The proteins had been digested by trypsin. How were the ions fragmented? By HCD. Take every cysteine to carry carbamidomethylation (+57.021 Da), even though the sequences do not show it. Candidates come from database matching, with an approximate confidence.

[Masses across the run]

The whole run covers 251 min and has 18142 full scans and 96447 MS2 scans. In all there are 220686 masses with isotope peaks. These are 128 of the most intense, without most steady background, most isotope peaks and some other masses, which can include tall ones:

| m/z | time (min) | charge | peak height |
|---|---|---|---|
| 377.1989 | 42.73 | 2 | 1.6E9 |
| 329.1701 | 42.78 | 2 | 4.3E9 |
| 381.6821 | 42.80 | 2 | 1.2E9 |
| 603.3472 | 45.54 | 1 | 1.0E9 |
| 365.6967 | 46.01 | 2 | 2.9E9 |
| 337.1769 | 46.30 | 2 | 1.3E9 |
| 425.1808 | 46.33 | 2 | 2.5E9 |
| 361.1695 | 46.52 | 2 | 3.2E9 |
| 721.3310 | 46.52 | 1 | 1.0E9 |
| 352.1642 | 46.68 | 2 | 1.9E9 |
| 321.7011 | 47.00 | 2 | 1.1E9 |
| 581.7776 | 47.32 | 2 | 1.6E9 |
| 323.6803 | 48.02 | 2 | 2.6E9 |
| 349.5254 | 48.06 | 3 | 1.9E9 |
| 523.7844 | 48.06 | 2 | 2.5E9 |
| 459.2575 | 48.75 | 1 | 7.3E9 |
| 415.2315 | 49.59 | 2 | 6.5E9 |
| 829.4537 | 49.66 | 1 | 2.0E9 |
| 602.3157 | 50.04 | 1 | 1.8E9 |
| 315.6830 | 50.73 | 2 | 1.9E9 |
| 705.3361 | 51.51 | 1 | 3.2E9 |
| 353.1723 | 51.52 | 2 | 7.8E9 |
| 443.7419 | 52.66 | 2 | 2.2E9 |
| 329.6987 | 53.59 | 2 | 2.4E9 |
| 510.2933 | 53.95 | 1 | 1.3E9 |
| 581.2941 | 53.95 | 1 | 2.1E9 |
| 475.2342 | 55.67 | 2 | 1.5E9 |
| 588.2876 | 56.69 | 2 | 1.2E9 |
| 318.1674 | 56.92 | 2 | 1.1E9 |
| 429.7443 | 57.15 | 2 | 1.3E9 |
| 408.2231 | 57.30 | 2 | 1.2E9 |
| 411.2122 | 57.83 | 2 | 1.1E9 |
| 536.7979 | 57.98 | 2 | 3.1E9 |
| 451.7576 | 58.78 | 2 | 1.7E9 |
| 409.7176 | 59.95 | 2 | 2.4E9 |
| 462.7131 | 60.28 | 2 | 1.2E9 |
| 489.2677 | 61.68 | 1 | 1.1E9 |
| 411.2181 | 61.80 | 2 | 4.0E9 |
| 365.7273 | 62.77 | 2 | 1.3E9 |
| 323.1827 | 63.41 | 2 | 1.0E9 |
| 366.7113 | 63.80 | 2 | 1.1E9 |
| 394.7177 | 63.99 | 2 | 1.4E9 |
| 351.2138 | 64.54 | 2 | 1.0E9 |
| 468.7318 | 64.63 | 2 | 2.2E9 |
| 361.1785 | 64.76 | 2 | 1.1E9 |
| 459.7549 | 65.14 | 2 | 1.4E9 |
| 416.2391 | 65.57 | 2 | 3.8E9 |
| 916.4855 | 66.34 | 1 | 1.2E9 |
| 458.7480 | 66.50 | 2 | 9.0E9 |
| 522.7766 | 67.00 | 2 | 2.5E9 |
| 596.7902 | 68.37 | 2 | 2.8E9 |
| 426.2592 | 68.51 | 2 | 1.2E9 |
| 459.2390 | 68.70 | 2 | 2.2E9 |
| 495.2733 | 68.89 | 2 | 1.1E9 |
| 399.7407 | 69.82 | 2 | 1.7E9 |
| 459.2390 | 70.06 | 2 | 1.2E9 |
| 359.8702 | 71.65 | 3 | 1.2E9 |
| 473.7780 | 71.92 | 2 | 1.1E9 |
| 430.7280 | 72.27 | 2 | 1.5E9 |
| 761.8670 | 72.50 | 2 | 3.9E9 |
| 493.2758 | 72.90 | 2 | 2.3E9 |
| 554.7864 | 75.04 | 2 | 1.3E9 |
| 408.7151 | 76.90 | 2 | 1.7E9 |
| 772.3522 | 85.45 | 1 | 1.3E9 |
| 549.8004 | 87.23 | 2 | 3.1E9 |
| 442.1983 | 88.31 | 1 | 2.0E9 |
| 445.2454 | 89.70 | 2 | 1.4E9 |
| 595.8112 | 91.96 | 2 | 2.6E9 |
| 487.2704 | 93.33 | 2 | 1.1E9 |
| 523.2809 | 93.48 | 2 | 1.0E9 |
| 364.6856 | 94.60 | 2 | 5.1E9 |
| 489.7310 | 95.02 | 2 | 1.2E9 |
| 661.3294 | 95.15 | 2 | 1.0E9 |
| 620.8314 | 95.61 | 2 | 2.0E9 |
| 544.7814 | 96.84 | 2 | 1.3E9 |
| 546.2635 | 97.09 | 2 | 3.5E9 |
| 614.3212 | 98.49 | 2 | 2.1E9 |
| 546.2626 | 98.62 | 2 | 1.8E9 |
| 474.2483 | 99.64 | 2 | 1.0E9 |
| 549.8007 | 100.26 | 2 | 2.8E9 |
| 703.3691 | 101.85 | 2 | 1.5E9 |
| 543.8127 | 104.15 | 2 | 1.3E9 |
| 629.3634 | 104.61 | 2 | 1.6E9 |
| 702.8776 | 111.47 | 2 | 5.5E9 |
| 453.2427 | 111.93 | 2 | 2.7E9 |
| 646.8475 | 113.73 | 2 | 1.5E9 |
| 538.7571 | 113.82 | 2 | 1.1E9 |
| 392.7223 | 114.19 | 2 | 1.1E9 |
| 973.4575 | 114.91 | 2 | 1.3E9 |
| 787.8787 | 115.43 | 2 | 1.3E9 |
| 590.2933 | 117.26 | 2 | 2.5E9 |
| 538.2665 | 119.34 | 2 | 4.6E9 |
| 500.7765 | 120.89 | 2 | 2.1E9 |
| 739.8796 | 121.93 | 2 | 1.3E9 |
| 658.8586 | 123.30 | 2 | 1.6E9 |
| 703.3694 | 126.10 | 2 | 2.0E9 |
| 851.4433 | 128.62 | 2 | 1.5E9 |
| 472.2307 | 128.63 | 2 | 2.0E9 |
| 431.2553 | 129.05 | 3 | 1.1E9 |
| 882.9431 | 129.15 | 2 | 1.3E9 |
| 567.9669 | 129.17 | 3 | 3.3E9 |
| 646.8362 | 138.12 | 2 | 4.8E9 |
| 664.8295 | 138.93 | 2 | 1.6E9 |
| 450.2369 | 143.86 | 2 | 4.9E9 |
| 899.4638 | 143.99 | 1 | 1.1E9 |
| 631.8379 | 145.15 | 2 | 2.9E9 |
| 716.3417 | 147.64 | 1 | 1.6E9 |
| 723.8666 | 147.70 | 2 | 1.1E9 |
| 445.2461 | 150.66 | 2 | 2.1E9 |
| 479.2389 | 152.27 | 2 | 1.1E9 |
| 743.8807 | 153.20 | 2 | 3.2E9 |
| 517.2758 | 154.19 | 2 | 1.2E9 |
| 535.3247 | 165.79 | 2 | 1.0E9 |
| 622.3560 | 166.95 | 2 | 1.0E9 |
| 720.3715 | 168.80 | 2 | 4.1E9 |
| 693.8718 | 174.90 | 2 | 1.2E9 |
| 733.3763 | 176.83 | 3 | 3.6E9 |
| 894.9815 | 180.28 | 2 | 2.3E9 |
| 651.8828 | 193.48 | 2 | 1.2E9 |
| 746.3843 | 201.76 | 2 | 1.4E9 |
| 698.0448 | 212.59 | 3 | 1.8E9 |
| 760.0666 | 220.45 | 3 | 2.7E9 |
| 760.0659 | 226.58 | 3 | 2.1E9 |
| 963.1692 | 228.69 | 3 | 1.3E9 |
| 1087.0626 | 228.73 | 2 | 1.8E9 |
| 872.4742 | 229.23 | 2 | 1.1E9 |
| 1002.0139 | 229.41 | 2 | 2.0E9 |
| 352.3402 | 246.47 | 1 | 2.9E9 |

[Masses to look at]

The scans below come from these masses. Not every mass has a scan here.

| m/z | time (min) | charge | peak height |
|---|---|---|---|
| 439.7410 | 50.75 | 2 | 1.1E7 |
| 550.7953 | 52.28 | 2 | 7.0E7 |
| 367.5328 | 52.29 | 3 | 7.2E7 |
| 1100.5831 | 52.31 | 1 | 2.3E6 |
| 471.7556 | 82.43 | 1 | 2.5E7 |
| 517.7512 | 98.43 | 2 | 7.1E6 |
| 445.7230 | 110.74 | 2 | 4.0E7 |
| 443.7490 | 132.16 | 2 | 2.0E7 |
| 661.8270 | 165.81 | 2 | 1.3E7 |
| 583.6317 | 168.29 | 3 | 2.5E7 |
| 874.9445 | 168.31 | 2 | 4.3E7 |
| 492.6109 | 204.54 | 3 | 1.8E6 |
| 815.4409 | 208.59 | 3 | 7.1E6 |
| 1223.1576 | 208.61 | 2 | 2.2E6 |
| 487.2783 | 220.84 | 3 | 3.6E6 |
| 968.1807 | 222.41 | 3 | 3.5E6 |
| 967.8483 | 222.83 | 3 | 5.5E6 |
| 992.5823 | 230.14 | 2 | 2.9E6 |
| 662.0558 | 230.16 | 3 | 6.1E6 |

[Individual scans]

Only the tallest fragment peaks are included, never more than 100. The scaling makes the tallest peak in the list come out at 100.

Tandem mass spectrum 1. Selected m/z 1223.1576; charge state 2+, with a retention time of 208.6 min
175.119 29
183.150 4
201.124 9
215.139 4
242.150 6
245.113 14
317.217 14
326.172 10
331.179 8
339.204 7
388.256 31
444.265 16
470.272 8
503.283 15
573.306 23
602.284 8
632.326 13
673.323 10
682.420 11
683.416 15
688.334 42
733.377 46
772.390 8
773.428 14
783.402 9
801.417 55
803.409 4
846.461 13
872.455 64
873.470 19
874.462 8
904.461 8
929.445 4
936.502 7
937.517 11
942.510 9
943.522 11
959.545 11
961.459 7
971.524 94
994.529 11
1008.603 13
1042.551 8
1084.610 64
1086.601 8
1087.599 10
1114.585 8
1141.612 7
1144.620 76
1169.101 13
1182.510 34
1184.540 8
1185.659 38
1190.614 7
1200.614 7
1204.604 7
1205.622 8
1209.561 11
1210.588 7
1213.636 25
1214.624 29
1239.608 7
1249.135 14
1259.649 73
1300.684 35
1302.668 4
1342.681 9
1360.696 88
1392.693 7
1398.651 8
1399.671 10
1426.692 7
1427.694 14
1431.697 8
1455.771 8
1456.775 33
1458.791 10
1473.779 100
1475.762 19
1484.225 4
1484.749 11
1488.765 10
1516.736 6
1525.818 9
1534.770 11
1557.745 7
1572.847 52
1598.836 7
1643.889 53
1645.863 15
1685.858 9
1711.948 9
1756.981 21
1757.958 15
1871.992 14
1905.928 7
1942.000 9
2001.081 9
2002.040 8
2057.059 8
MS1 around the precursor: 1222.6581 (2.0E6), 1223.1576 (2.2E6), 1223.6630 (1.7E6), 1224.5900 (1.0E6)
Assigned peaks: [(317.217, "y3 +GLK"), (388.256, "y4 +A"), (503.283, "y5 +D"), (632.326, "y6 +E"), (733.377, "y7 +T"), (846.461, "y8 +I"), (959.545, "y9 +L"), (1087.599, "y10 +Q"), (1144.620, "y11 +G"), (1259.649, "y12 +N(+0.98)"), (1360.696, "y13 +T"), (1473.779, "y14 +L"), (1572.847, "y15 +V"), (1643.889, "y16 +A"), (1756.981, "y17 +I"), (1871.992, "y18 +D"), (936.502, "y18++"), (331.179, "b3 +KAM"), (444.265, "b4 +L"), (573.306, "b5 +E"), (688.334, "b6 +D"), (801.417, "b7 +I"), (872.455, "b8 +A"), (971.524, "b9 +V"), (1084.610, "b10 +L"), (1185.659, "b11 +T"), (1300.684, "b12 +N(+0.98)"), (1598.836, "b15 +GQL"), (2057.059, "b19"), (942.510, "y9-NH3"), (1342.681, "y13-H2O"), (1455.771, "y14-H2O"), (783.402, "b7-H2O"), (773.428, "a7"), (1213.636, "parent-H2O++"), (215.139, "internal LT"), (242.150, "internal QL"), (1456.775, "y14-H2O 13C")]
Best candidate: KAMLEDIAVLTN(+0.98)GQLITEDAGLK selected as M+1
Est. probability: 90%

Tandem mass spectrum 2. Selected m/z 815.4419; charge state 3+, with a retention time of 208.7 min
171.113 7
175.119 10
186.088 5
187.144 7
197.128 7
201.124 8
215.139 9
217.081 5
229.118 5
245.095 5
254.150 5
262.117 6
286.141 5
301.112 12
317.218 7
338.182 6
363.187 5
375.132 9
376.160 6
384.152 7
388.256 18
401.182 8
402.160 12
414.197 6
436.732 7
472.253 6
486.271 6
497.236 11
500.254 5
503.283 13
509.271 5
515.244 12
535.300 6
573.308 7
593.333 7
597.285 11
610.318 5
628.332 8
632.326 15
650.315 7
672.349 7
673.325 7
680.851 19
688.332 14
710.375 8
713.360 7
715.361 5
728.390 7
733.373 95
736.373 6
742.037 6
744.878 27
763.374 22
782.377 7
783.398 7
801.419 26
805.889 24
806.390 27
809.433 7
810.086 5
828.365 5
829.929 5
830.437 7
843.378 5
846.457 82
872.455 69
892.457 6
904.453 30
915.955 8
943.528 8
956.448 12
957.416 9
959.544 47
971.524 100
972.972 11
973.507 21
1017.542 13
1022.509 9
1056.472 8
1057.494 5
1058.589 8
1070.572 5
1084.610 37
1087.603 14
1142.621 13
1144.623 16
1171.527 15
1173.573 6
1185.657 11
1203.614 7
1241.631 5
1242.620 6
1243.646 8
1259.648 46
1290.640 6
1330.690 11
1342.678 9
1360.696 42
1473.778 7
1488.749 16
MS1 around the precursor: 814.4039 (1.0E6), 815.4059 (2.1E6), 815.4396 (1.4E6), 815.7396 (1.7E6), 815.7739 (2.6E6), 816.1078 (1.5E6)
Assigned peaks: [(317.218, "y3 +GLK"), (388.256, "y4 +A"), (503.283, "y5 +D"), (632.326, "y6 +E"), (733.373, "y7 +T"), (846.457, "y8 +I"), (959.544, "y9 +L"), (1087.603, "y10 +Q"), (1144.623, "y11 +G"), (1259.648, "y12 +N(+0.98)"), (1360.696, "y13 +T"), (680.851, "y13++"), (1473.778, "y14 +L"), (573.308, "b5"), (688.332, "b6 +D"), (801.419, "b7 +I"), (872.455, "b8 +A"), (436.732, "b8++"), (971.524, "b9 +V"), (486.271, "b9++"), (1084.610, "b10 +L"), (1185.657, "b11 +T"), (593.333, "b11++"), (715.361, "y7-H2O"), (1070.572, "y10-NH3"), (535.300, "y10-H2O++"), (1241.631, "y12-H2O"), (1242.620, "y12-NH3"), (1342.678, "y13-H2O"), (728.390, "y14-H2O++"), (943.528, "a9"), (809.433, "parent-H2O+++"), (171.113, "internal AV"), (186.088, "internal GQ"), (187.144, "internal LT-CO"), (197.128, "internal LT-H2O"), (201.124, "internal DI-CO"), (215.139, "internal LT"), (217.081, "internal TN(+0.98)"), (229.118, "internal DI"), (301.112, "internal N(+0.98)GQ"), (402.160, "internal TN(+0.98)GQ"), (414.197, "internal N(+0.98)GQL")]
Best candidate: KAMLEDIAVLTN(+0.98)GQLITEDAGLK
Est. probability: 99%

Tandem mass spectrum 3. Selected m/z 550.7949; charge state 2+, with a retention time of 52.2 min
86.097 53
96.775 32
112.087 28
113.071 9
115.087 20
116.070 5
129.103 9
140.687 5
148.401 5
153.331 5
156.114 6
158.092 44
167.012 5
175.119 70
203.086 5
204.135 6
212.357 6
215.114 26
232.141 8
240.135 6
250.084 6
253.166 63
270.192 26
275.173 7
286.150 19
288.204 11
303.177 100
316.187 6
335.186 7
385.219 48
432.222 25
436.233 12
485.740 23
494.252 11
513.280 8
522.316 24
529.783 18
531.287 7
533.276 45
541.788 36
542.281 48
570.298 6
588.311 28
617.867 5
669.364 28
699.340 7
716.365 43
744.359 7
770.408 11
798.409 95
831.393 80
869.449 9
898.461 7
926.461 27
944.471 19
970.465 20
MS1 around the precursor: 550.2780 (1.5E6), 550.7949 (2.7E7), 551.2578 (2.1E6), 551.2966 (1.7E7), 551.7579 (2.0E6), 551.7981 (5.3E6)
Assigned peaks: [(175.119, "y1 +R"), (288.204, "y2 +L"), (531.287, "y4 +EN"), (588.311, "y5 +G"), (831.393, "y7 +QD"), (944.471, "y8 +L"), (270.192, "b2 +RL"), (513.280, "b4 +QD"), (570.298, "b5 +G"), (699.340, "b6 +E"), (926.461, "b8 +NL"), (158.092, "y1-NH3"), (385.219, "y3-NH3"), (286.150, "y5-NH3++"), (253.166, "b2-NH3"), (541.788, "parent-H2O++"), (542.281, "parent-NH3++"), (86.097, "immonium L/I"), (112.087, "immonium R-NH3")]
Best candidate: RLQDGENLR
Est. probability: 95%

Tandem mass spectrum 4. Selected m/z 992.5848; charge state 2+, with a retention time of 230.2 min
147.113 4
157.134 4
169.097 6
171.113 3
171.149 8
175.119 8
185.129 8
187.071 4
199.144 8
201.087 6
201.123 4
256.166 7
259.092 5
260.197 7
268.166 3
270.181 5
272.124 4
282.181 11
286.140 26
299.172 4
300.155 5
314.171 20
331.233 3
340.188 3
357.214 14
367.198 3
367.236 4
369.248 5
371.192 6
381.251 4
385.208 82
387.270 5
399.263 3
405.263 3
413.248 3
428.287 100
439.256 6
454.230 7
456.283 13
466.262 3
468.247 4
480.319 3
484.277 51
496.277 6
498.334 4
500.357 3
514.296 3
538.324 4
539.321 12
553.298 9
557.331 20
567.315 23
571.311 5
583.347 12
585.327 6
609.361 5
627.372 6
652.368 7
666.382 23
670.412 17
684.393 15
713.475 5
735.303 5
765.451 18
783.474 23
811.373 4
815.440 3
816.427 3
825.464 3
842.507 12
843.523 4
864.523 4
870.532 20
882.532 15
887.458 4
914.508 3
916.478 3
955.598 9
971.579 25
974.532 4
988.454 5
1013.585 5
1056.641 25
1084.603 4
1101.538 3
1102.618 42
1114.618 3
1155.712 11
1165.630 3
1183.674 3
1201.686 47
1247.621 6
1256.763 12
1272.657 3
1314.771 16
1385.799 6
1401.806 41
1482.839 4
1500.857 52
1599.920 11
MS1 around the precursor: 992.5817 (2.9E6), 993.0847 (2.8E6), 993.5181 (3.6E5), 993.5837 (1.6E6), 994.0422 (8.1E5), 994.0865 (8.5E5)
Assigned peaks: [(147.113, "y1 +K"), (260.197, "y2 +L"), (331.233, "y3 +A"), (428.287, "y4 +P"), (557.331, "y5 +E"), (670.412, "y6 +L"), (870.532, "y8 +SL"), (971.579, "y9 +T"), (1102.618, "y10 +M"), (1201.686, "y11 +V"), (1314.771, "y12 +L"), (1401.806, "y13 +S"), (199.144, "b2 +VV"), (314.171, "b3 +D"), (385.208, "b4 +A"), (484.277, "b5 +V"), (583.347, "b6 +V"), (882.532, "b9 +SLV"), (1114.618, "b11 +MT"), (539.321, "y5-H2O"), (1084.603, "y10-H2O"), (1183.674, "y11-H2O"), (367.198, "b4-H2O"), (466.262, "b5-H2O"), (652.368, "b7-H2O"), (765.451, "b8-H2O"), (864.523, "b9-H2O"), (171.149, "a2"), (357.214, "a4"), (456.283, "a5"), (157.134, "internal AL-CO"), (169.097, "internal PA"), (171.113, "internal AV"), (185.129, "internal AL"), (187.071, "internal DA"), (201.123, "internal SL"), (270.181, "internal AVV"), (282.181, "internal PAL"), (286.140, "internal VDA"), (340.188, "internal LEP"), (399.263, "internal VVSL")]
Best candidate: VVDAVVSLVMTSLLEPALK
Est. probability: 90%

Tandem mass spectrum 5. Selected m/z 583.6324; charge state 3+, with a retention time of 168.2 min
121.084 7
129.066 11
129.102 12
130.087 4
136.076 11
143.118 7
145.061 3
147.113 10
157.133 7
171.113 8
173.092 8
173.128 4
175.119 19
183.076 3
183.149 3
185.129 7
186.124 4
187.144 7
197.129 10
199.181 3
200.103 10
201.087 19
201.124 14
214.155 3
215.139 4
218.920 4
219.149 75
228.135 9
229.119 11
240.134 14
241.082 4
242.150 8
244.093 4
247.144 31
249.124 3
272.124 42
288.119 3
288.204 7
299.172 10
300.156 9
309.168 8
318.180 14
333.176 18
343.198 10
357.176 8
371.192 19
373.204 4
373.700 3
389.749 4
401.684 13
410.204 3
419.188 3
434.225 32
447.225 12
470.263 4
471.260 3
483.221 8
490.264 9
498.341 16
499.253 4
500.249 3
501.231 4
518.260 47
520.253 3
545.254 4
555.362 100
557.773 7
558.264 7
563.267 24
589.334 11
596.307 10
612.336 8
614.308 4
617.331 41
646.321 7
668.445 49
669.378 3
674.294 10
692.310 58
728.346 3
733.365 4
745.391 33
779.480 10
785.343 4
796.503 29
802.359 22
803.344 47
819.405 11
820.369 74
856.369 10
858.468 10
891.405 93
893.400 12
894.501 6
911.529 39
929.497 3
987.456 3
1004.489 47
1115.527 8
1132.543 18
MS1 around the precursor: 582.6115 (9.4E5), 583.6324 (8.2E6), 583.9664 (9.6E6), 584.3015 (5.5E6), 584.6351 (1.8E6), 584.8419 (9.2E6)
Assigned peaks: [(147.113, "y1 +K"), (333.176, "y3 +GE"), (434.225, "y4 +T"), (563.267, "y5 +E"), (692.310, "y6 +E"), (820.369, "y7 +Q"), (891.405, "y8 +A"), (1004.489, "y9 +L"), (1132.543, "y10 +Q"), (247.144, "b2 +FV"), (318.180, "b3 +A"), (447.225, "b4 +E"), (518.260, "b5 +A"), (617.331, "b6 +V"), (745.391, "b7 +Q"), (858.468, "b8 +L"), (129.102, "y1-H2O"), (130.087, "y1-NH3"), (545.254, "y5-H2O"), (674.294, "y6-H2O"), (802.359, "y7-H2O"), (803.344, "y7-NH3"), (401.684, "y7-H2O++"), (987.456, "y9-NH3"), (1115.527, "y10-NH3"), (557.773, "y10-H2O++"), (558.264, "y10-NH3++"), (500.249, "b5-H2O"), (219.149, "a2"), (490.264, "a5"), (589.334, "a6"), (143.118, "internal VA-CO"), (157.133, "internal LA-CO"), (171.113, "internal VA"), (173.092, "internal AE-CO"), (183.076, "internal AE-H2O"), (185.129, "internal LA"), (200.103, "internal AQ"), (201.087, "internal AE"), (214.155, "internal QL-CO"), (228.135, "internal VQ"), (242.150, "internal QL"), (272.124, "internal AEA"), (288.119, "internal ETG"), (299.172, "internal AVQ"), (300.156, "internal VAE"), (371.192, "internal VAEA")]
Best candidate: FVAEAVQLAQEETGEK
Est. probability: 99%

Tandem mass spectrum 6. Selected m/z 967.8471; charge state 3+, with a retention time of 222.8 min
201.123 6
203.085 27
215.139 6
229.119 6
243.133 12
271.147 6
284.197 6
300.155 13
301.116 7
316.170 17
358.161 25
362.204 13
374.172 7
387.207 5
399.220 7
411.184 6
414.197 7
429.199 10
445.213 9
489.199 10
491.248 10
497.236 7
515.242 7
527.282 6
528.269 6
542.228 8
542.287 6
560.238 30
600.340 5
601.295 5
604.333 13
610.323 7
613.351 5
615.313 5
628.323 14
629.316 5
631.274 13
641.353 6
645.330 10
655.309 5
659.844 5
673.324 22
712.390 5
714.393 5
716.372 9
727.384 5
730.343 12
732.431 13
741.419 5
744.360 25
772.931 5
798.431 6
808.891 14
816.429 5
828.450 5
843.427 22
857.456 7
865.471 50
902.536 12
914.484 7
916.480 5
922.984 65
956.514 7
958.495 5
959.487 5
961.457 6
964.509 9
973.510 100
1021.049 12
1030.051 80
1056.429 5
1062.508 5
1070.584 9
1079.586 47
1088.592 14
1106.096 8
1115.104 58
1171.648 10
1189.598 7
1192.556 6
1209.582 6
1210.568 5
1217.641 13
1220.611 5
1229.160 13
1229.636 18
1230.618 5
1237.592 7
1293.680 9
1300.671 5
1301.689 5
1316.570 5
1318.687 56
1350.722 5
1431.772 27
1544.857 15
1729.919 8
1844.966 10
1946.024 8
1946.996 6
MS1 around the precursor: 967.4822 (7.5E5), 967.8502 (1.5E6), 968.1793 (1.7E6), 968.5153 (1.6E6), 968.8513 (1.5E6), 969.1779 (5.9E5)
Assigned peaks: [(362.204, "y3 +NTK"), (491.248, "y4 +E"), (604.333, "y5 +L"), (732.431, "y6 +K"), (902.536, "y8 +GL"), (1088.592, "y10 +DA"), (1217.641, "y11 +E"), (1318.687, "y12 +T"), (659.844, "y12++"), (1431.772, "y13 +I"), (1544.857, "y14 +L"), (772.931, "y14++"), (865.471, "y16++ +GQ"), (1844.966, "y17 +N(+0.98)"), (922.984, "y17++"), (1946.024, "y18 +T"), (973.510, "y18++"), (1030.051, "y19++ +L"), (1079.586, "y20++ +V"), (1115.104, "y21++ +A"), (1171.648, "y22++ +I"), (1229.160, "y23++ +D"), (1293.680, "y24++ +E"), (203.085, "b2 +AM"), (316.170, "b3 +L"), (445.213, "b4 +E"), (560.238, "b5 +D"), (673.324, "b6 +I"), (744.360, "b7 +A"), (843.427, "b8 +V"), (956.514, "b9 +L"), (1070.584, "y10-H2O"), (1300.671, "y12-H2O"), (828.450, "y15-NH3++"), (964.509, "y18-H2O++"), (1021.049, "y19-H2O++"), (1106.096, "y21-H2O++"), (542.228, "b5-H2O"), (655.309, "b6-H2O"), (645.330, "a6"), (201.123, "internal DI-CO"), (215.139, "internal LT"), (229.119, "internal DI"), (243.133, "internal LE"), (284.197, "internal IAV"), (300.155, "internal DIA"), (301.116, "internal N(+0.98)GQ"), (358.161, "internal LED"), (414.197, "internal N(+0.98)GQL"), (429.199, "internal EDIA"), (489.199, "internal MLED")]
Best candidate: AMLEDIAVLTN(+0.98)GQLITEDAGLKLENTK
Est. probability: 99%

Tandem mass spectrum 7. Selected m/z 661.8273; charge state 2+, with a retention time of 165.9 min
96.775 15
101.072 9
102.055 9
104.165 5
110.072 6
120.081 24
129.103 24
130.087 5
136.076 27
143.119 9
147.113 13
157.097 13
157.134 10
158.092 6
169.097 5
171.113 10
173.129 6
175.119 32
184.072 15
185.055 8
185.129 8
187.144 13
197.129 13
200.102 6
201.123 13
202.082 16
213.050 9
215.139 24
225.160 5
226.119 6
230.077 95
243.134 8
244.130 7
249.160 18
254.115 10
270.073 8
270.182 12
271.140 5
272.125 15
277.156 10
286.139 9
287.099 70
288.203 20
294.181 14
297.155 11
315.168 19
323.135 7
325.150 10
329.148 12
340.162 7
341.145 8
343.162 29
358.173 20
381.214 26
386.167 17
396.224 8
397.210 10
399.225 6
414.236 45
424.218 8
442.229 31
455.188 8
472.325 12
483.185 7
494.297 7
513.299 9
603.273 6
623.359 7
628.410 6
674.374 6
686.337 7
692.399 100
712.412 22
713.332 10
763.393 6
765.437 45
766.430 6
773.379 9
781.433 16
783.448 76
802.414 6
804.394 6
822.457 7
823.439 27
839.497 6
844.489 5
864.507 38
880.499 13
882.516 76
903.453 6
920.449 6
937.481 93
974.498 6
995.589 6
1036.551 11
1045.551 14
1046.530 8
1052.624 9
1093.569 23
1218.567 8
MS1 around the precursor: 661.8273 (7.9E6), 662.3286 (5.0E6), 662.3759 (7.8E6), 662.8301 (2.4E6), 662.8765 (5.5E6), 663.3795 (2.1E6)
Assigned peaks: [(147.113, "y1 +K"), (294.181, "y2 +F"), (381.214, "y3 +S"), (494.297, "y4 +L"), (692.399, "y6 +PT"), (823.439, "y7 +M"), (937.481, "y8 +N"), (1036.551, "y9 +V"), (1093.569, "y10 +G"), (230.077, "b2 +ND"), (287.099, "b3 +G"), (386.167, "b4 +V"), (129.103, "y1-H2O"), (130.087, "y1-NH3"), (277.156, "y2-NH3"), (920.449, "y8-NH3"), (213.050, "b2-NH3"), (270.073, "b3-NH3"), (483.185, "b5-NH3"), (202.082, "a2"), (358.173, "a4"), (271.140, "internal GVN"), (272.125, "internal DGV"), (399.225, "internal PTLS"), (120.081, "immonium F")]
Best candidate: NDGVNMPTLSFK
Est. probability: 99%

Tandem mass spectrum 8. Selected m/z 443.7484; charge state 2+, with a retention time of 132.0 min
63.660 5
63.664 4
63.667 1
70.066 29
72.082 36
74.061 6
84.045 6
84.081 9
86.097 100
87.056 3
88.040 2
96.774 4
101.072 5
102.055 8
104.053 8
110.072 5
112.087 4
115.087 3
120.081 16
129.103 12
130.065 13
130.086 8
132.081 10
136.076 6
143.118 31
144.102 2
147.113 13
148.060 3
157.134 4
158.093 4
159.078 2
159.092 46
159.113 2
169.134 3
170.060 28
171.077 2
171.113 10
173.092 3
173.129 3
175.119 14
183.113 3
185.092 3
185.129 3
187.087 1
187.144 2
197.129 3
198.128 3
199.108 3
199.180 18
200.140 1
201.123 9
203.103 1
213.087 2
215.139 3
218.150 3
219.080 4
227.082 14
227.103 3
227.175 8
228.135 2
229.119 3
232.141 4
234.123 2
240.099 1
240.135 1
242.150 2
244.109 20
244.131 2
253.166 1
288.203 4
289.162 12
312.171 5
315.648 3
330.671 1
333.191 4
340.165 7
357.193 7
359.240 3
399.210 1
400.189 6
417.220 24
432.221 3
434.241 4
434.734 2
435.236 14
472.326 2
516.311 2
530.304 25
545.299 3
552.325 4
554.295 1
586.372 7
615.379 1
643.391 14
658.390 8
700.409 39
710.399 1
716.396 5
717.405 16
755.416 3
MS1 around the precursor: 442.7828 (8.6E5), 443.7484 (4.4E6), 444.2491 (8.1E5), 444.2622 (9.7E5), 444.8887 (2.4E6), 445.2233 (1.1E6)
Assigned peaks: [(175.119, "y1 +R"), (232.141, "y2 +G"), (289.162, "y3 +G"), (417.220, "y4 +Q"), (530.304, "y5 +I"), (643.391, "y6 +L"), (700.409, "y7 +G"), (244.109, "b2 +WG"), (357.193, "b3 +L"), (158.093, "y1-NH3"), (399.210, "y4-H2O"), (435.236, "parent-NH3++"), (143.118, "internal GL-CO"), (171.113, "internal GL"), (199.180, "internal LI-CO"), (227.175, "internal LI"), (242.150, "internal IQ"), (84.045, "immonium Q-NH3"), (86.097, "immonium L/I"), (101.072, "immonium Q"), (112.087, "immonium R-NH3"), (159.092, "immonium W")]
Best candidate: WGLIQGGR
Est. probability: 99%

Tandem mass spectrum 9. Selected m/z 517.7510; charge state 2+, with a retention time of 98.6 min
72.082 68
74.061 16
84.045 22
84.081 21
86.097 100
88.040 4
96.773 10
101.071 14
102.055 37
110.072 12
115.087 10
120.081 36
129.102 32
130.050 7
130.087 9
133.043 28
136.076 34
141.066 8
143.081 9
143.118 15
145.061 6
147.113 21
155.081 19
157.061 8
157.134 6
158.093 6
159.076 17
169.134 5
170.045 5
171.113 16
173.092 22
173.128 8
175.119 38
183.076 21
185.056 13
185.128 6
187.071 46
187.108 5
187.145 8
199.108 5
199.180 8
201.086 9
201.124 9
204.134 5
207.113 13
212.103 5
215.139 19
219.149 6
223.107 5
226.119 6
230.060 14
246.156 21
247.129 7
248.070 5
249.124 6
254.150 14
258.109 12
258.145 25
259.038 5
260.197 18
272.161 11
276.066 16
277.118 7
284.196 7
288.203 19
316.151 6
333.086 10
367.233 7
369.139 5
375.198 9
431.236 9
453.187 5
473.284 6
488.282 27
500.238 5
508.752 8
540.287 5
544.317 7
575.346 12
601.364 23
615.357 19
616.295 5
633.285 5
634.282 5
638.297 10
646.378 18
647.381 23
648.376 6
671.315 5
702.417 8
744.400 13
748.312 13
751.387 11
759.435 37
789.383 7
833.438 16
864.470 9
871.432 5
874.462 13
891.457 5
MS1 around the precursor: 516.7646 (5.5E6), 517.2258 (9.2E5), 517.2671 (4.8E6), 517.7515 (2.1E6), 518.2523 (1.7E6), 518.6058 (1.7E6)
Assigned peaks: [(175.119, "y1 +R"), (246.156, "y2 +A"), (375.198, "y3 +E"), (488.282, "y4 +L"), (601.364, "y5 +L"), (702.417, "y6 +T"), (759.435, "y7 +G"), (874.462, "y8 +D"), (276.066, "b2 +CD"), (333.086, "b3 +G"), (158.093, "y1-NH3"), (133.043, "a1"), (248.070, "a2"), (254.150, "internal GTL-H2O"), (272.161, "internal GTL"), (74.061, "immonium T"), (84.045, "immonium E-H2O"), (86.097, "immonium L/I"), (88.040, "immonium D"), (102.055, "immonium E")]
Best candidate: CDGTLLEAR
Est. probability: 99%

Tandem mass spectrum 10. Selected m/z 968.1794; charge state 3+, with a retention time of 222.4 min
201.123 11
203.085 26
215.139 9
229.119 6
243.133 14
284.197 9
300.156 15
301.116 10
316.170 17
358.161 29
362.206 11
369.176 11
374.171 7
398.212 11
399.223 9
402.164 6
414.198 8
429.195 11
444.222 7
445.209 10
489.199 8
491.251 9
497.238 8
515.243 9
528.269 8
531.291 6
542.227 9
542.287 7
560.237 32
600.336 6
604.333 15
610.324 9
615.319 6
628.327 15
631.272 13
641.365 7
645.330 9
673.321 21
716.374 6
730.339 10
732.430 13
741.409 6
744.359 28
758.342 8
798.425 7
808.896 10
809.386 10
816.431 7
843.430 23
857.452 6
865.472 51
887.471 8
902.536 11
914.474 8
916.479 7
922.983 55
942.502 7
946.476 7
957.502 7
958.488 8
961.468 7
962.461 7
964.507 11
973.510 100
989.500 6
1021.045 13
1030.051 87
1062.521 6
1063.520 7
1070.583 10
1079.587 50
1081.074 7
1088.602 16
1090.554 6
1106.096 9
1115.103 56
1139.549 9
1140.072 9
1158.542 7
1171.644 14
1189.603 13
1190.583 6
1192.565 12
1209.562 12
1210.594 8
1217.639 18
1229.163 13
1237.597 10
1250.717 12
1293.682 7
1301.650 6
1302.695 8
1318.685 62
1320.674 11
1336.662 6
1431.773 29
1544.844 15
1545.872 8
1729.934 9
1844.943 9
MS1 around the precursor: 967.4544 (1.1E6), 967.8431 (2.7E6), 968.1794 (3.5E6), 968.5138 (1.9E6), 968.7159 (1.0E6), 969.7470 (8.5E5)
Assigned peaks: [(362.206, "y3 +NTK"), (491.251, "y4 +E"), (604.333, "y5 +L"), (732.430, "y6 +K"), (902.536, "y8 +GL"), (1088.602, "y10 +DA"), (1217.639, "y11 +E"), (1318.685, "y12 +T"), (1431.773, "y13 +I"), (1544.844, "y14 +L"), (1729.934, "y16 +GQ"), (865.472, "y16++"), (1844.943, "y17 +N(+0.98)"), (922.983, "y17++"), (973.510, "y18++ +T"), (1030.051, "y19++ +L"), (1079.587, "y20++ +V"), (1115.103, "y21++ +A"), (1171.644, "y22++ +I"), (1229.163, "y23++ +D"), (1293.682, "y24++ +E"), (203.085, "b2 +AM"), (316.170, "b3 +L"), (445.209, "b4 +E"), (560.237, "b5 +D"), (673.321, "b6 +I"), (744.359, "b7 +A"), (843.430, "b8 +V"), (1070.583, "y10-H2O"), (1301.650, "y12-NH3"), (914.474, "y17-NH3++"), (964.507, "y18-H2O++"), (1021.045, "y19-H2O++"), (1106.096, "y21-H2O++"), (542.227, "b5-H2O"), (645.330, "a6"), (201.123, "internal DI-CO"), (215.139, "internal LT"), (229.119, "internal DI"), (243.133, "internal LE"), (284.197, "internal IAV"), (300.156, "internal DIA"), (301.116, "internal N(+0.98)GQ"), (358.161, "internal LED"), (399.223, "internal DIAV"), (402.164, "internal TN(+0.98)GQ"), (414.198, "internal N(+0.98)GQL"), (429.195, "internal EDIA"), (489.199, "internal MLED")]
Best candidate: AMLEDIAVLTN(+0.98)GQLITEDAGLKLENTK selected as M+1
Est. probability: 90%

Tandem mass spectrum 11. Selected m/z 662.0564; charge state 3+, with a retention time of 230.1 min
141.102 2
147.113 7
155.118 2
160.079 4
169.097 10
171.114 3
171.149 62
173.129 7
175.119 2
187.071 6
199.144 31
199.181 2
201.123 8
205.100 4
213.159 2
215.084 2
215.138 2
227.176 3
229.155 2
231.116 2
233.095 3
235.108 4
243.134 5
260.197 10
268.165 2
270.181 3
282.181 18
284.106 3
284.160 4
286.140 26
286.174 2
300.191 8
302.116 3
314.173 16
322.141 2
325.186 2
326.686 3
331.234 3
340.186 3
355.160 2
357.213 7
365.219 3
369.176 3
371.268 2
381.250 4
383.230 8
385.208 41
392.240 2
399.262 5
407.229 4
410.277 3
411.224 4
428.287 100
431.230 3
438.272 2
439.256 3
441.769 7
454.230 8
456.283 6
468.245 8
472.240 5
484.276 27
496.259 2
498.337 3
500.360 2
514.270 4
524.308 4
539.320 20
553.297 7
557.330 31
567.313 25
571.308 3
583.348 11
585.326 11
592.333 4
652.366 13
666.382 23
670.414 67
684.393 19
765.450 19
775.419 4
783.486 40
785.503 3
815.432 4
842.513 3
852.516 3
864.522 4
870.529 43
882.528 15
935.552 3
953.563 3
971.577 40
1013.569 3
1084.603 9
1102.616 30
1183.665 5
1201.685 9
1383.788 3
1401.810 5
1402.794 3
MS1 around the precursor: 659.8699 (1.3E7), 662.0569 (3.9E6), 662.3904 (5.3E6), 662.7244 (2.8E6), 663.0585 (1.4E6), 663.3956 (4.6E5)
Same neutral mass as scan 4, in a different charge state and at about the same time. Shared peaks include scan 4's y4, y5, y6, y8, y9, y10, y11 and y13.
Assigned peaks: [(147.113, "y1 +K"), (260.197, "y2 +L"), (331.234, "y3 +A"), (428.287, "y4 +P"), (557.330, "y5 +E"), (670.414, "y6 +L"), (870.529, "y8 +SL"), (971.577, "y9 +T"), (1102.616, "y10 +M"), (1201.685, "y11 +V"), (1401.810, "y13 +SL"), (199.144, "b2 +VV"), (314.173, "b3 +D"), (385.208, "b4 +A"), (484.276, "b5 +V"), (583.348, "b6 +V"), (882.528, "b9 +SLV"), (1013.569, "b10 +M"), (410.277, "y4-H2O"), (539.320, "y5-H2O"), (852.516, "y8-H2O"), (953.563, "y9-H2O"), (1084.603, "y10-H2O"), (1183.665, "y11-H2O"), (1383.788, "y13-H2O"), (652.366, "b7-H2O"), (765.450, "b8-H2O"), (864.522, "b9-H2O"), (171.149, "a2"), (286.174, "a3"), (357.213, "a4"), (456.283, "a5"), (141.102, "internal PA-CO"), (169.097, "internal PA"), (171.114, "internal AV"), (173.129, "internal SL-CO"), (187.071, "internal DA"), (199.181, "internal LL-CO"), (201.123, "internal SL"), (205.100, "internal MT-CO"), (213.159, "internal LV"), (215.084, "internal MT-H2O"), (215.138, "internal LE-CO"), (227.176, "internal LL"), (231.116, "internal VM"), (233.095, "internal MT"), (243.134, "internal LE"), (270.181, "internal AVV"), (282.181, "internal PAL"), (286.140, "internal VDA"), (300.191, "internal VSL"), (340.186, "internal LEP"), (399.262, "internal VVSL"), (411.224, "internal LEPA"), (431.230, "internal SLVM")]
Best candidate: VVDAVVSLVMTSLLEPALK
Est. probability: 99%

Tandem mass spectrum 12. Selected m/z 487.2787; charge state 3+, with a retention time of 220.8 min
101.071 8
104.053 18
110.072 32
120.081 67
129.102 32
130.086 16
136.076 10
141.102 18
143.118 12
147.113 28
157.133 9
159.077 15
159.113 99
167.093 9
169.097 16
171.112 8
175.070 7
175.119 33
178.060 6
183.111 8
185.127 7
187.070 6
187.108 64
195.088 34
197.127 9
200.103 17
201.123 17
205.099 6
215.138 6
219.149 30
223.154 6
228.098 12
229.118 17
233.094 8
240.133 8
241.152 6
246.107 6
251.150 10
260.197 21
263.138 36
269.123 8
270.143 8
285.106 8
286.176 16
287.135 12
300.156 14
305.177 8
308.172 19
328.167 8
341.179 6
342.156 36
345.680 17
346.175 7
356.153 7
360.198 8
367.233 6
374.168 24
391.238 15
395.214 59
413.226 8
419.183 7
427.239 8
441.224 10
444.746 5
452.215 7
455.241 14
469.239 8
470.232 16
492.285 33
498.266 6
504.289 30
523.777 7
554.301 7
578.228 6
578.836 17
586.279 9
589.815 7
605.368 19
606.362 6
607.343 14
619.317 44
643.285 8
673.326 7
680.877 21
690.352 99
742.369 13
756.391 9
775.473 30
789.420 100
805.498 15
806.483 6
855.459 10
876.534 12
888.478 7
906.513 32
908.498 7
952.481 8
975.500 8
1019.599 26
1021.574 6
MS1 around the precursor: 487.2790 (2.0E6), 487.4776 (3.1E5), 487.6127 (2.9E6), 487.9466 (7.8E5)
Assigned peaks: [(147.113, "y1 +K"), (260.197, "y2 +I"), (391.238, "y3 +M"), (492.285, "y4 +T"), (605.368, "y5 +L"), (775.473, "y7 +GL"), (906.513, "y8 +M"), (1019.599, "y9 +L"), (578.836, "y10++ +H"), (607.343, "y11++ +G"), (680.877, "y12++ +F"), (441.224, "b4"), (742.369, "b7 +LMG"), (855.459, "b8 +L"), (129.102, "y1-H2O"), (130.086, "y1-NH3"), (219.149, "a2"), (308.172, "internal GHL"), (342.156, "internal FGH"), (455.241, "internal FGHL"), (104.053, "immonium M"), (110.072, "immonium H"), (120.081, "immonium F")]
Best candidate: VFGHLMGLLTMIK
Est. probability: 99%

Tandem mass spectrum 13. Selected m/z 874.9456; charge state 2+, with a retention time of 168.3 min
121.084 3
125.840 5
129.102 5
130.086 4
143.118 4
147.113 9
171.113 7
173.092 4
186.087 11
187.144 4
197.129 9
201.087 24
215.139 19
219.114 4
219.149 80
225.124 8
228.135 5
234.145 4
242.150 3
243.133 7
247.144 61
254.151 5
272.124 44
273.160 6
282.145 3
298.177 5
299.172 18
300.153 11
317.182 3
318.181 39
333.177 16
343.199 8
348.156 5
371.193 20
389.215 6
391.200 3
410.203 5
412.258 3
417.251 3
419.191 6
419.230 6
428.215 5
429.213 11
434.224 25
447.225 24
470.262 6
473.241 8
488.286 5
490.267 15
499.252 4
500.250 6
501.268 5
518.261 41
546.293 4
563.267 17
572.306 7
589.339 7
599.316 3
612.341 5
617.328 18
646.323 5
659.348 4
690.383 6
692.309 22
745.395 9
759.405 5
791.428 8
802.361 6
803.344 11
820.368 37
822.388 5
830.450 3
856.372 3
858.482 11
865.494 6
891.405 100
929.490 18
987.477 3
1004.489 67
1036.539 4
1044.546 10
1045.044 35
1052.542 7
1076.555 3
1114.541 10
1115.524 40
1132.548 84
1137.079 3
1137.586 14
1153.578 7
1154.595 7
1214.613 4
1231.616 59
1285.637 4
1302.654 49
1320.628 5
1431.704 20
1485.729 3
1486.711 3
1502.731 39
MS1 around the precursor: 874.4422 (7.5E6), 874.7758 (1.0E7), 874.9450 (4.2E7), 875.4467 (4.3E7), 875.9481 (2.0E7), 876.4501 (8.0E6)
Same neutral mass as scan 5, in a different charge state and at about the same time. Shared peaks include scan 5's y3, y4, y5, y6, y7, y8, y9 and y10.
Assigned peaks: [(147.113, "y1 +K"), (333.177, "y3 +GE"), (434.224, "y4 +T"), (563.267, "y5 +E"), (692.309, "y6 +E"), (820.368, "y7 +Q"), (891.405, "y8 +A"), (1004.489, "y9 +L"), (1132.548, "y10 +Q"), (1231.616, "y11 +V"), (1302.654, "y12 +A"), (1431.704, "y13 +E"), (1502.731, "y14 +A"), (247.144, "b2 +FV"), (318.181, "b3 +A"), (447.225, "b4 +E"), (518.261, "b5 +A"), (617.328, "b6 +V"), (745.395, "b7 +Q"), (129.102, "y1-H2O"), (130.086, "y1-NH3"), (802.361, "y7-H2O"), (803.344, "y7-NH3"), (1114.541, "y10-H2O"), (1115.524, "y10-NH3"), (1285.637, "y12-NH3"), (429.213, "b4-H2O"), (500.250, "b5-H2O"), (599.316, "b6-H2O"), (219.149, "a2"), (419.230, "a4"), (490.267, "a5"), (143.118, "internal VA-CO"), (171.113, "internal VA"), (173.092, "internal AE-CO"), (201.087, "internal AE"), (228.135, "internal VQ"), (242.150, "internal QL"), (272.124, "internal AEA"), (282.145, "internal VAE-H2O"), (299.172, "internal AVQ"), (300.153, "internal VAE"), (371.193, "internal VAEA"), (412.258, "internal AVQL"), (428.215, "internal EAVQ")]
Best candidate: FVAEAVQLAQEETGEK
Est. probability: 99%

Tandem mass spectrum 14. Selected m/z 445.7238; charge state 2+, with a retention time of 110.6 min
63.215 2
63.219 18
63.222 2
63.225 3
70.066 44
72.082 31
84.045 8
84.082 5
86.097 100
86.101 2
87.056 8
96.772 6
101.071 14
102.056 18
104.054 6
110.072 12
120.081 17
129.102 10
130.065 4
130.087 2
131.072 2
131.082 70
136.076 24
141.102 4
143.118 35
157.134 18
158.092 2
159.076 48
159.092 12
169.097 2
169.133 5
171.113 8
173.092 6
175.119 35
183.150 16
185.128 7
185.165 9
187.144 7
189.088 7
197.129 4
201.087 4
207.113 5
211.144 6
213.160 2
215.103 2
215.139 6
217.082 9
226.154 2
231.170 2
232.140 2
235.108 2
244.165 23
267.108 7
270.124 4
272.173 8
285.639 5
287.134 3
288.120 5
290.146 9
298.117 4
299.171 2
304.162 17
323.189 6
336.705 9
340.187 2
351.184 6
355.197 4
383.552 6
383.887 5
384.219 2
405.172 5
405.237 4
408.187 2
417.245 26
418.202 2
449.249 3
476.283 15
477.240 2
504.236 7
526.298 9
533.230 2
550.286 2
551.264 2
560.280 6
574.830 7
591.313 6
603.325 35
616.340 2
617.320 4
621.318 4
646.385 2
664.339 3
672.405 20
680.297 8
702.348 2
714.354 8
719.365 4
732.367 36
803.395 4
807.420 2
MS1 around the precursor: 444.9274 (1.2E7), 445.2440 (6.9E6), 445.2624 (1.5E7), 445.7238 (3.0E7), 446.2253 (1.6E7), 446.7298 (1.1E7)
Assigned peaks: [(175.119, "y1 +R"), (304.162, "y2 +E"), (417.245, "y3 +L"), (603.325, "y4 +W"), (217.082, "b2 +TD"), (288.120, "b3 +A"), (158.092, "y1-NH3"), (287.134, "y2-NH3"), (189.088, "a2"), (84.045, "immonium E-H2O"), (86.097, "immonium L/I"), (102.056, "immonium E"), (159.092, "immonium W")]
Best candidate: TDAWLER
Est. probability: 60%

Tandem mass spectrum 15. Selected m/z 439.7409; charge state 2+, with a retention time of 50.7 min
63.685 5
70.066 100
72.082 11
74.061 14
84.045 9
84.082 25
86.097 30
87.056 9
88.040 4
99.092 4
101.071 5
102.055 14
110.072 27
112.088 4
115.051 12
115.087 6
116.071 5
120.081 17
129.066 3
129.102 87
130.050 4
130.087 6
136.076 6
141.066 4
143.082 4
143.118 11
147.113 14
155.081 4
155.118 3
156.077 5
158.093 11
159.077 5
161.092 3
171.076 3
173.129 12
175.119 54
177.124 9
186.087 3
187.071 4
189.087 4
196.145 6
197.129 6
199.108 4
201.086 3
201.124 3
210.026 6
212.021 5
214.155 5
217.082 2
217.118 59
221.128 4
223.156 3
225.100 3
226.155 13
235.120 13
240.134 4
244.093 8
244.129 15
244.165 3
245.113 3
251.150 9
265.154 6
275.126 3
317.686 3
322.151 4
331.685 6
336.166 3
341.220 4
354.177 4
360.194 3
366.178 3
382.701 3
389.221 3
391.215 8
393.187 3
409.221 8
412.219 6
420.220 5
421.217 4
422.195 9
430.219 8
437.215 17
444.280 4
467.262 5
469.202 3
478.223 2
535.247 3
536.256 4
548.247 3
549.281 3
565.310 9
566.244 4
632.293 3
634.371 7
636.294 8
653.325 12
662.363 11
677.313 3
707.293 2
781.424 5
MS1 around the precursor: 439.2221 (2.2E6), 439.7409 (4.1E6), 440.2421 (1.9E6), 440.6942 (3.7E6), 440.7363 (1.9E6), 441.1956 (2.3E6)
Assigned peaks: [(217.118, "y2 +PT"), (354.177, "y3 +H"), (467.262, "y4 +I"), (653.325, "y6 +AD"), (781.424, "y7 +K"), (391.215, "y7++"), (226.155, "b2 +PK"), (412.219, "b4 +AD"), (662.363, "b6 +IH"), (331.685, "b6++"), (102.055, "y1-H2O"), (199.108, "y2-H2O"), (336.166, "y3-H2O"), (382.701, "y7-NH3++"), (634.371, "a6"), (366.178, "internal DIH"), (437.215, "internal ADIH"), (70.066, "immonium P"), (74.061, "immonium T"), (84.082, "immonium K-NH3"), (86.097, "immonium L/I"), (88.040, "immonium D"), (110.072, "immonium H")]
Best candidate: PKADIHPT
Est. probability: 95%

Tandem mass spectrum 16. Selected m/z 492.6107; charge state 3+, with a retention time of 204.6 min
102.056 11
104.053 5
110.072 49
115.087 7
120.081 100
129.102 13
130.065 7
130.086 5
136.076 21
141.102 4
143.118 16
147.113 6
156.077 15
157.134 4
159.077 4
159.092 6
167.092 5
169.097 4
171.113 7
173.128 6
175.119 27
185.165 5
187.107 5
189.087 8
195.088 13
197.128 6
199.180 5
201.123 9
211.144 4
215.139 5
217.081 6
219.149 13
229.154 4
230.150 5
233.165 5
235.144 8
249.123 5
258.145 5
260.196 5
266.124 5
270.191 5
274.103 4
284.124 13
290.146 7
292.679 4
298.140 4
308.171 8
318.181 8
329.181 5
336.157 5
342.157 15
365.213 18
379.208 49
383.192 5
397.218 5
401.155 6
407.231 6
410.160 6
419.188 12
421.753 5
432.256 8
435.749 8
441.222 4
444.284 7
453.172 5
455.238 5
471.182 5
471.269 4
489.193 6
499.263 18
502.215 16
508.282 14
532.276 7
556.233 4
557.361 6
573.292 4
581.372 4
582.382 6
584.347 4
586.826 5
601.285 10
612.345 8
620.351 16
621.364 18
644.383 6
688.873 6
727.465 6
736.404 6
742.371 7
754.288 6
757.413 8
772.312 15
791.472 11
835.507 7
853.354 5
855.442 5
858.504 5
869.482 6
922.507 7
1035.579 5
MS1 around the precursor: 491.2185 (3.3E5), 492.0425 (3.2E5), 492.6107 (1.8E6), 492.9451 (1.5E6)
Compared with scan 12, this peptide measures about 16.00 Da heavier. Recurring here: that scan's b4, b7, b8, y1 and y2. Shifted by that mass: scan 12's y3 to 407.231, y4 to 508.282, y5 to 621.364, y7 to 791.472, y8 to 922.507.
Assigned peaks: [(147.113, "y1 +K"), (260.196, "y2 +I"), (407.231, "y3 +M(+15.99)"), (508.282, "y4 +T"), (621.364, "y5 +L"), (791.472, "y7 +GL"), (922.507, "y8 +M"), (1035.579, "y9 +L"), (586.826, "y10++ +H"), (688.873, "y12++ +FG"), (441.222, "b4"), (742.371, "b7 +LMG"), (855.442, "b8 +L"), (129.102, "y1-H2O"), (130.086, "y1-NH3"), (444.284, "y4-CH4SO"), (557.361, "y5-CH4SO"), (727.465, "y7-CH4SO"), (858.504, "y8-CH4SO"), (219.149, "a2"), (308.171, "internal GHL"), (342.157, "internal FGH"), (455.238, "internal FGHL"), (104.053, "immonium M"), (110.072, "immonium H"), (120.081, "immonium F")]
Best candidate: VFGHLMGLLTM(+15.99)IK
Est. probability: 99%

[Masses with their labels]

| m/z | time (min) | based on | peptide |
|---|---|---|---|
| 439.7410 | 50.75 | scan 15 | PKADIHPT |
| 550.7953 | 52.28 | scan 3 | RLQDGENLR |
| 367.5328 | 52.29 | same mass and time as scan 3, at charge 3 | RLQDGENLR |
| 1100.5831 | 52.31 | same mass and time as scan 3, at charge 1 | RLQDGENLR |
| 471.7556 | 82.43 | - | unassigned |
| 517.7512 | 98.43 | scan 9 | CDGTLLEAR |
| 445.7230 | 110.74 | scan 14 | TDAWLER (uncertain) |
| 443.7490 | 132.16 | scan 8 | WGLIQGGR |
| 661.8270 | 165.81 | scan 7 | NDGVNMPTLSFK |
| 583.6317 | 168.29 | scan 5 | FVAEAVQLAQEETGEK |
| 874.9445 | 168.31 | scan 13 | FVAEAVQLAQEETGEK |
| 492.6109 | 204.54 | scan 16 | VFGHLMGLLTM(+15.99)IK |
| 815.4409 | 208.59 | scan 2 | KAMLEDIAVLTN(+0.98)GQLITEDAGLK |
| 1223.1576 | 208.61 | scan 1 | KAMLEDIAVLTN(+0.98)GQLITEDAGLK selected as M+1 |
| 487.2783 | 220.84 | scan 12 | VFGHLMGLLTMIK |
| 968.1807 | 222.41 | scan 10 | AMLEDIAVLTN(+0.98)GQLITEDAGLKLENTK selected as M+1 |
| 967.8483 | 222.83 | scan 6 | AMLEDIAVLTN(+0.98)GQLITEDAGLKLENTK |
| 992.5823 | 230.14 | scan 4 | VVDAVVSLVMTSLLEPALK |
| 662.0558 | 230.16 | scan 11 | VVDAVVSLVMTSLLEPALK |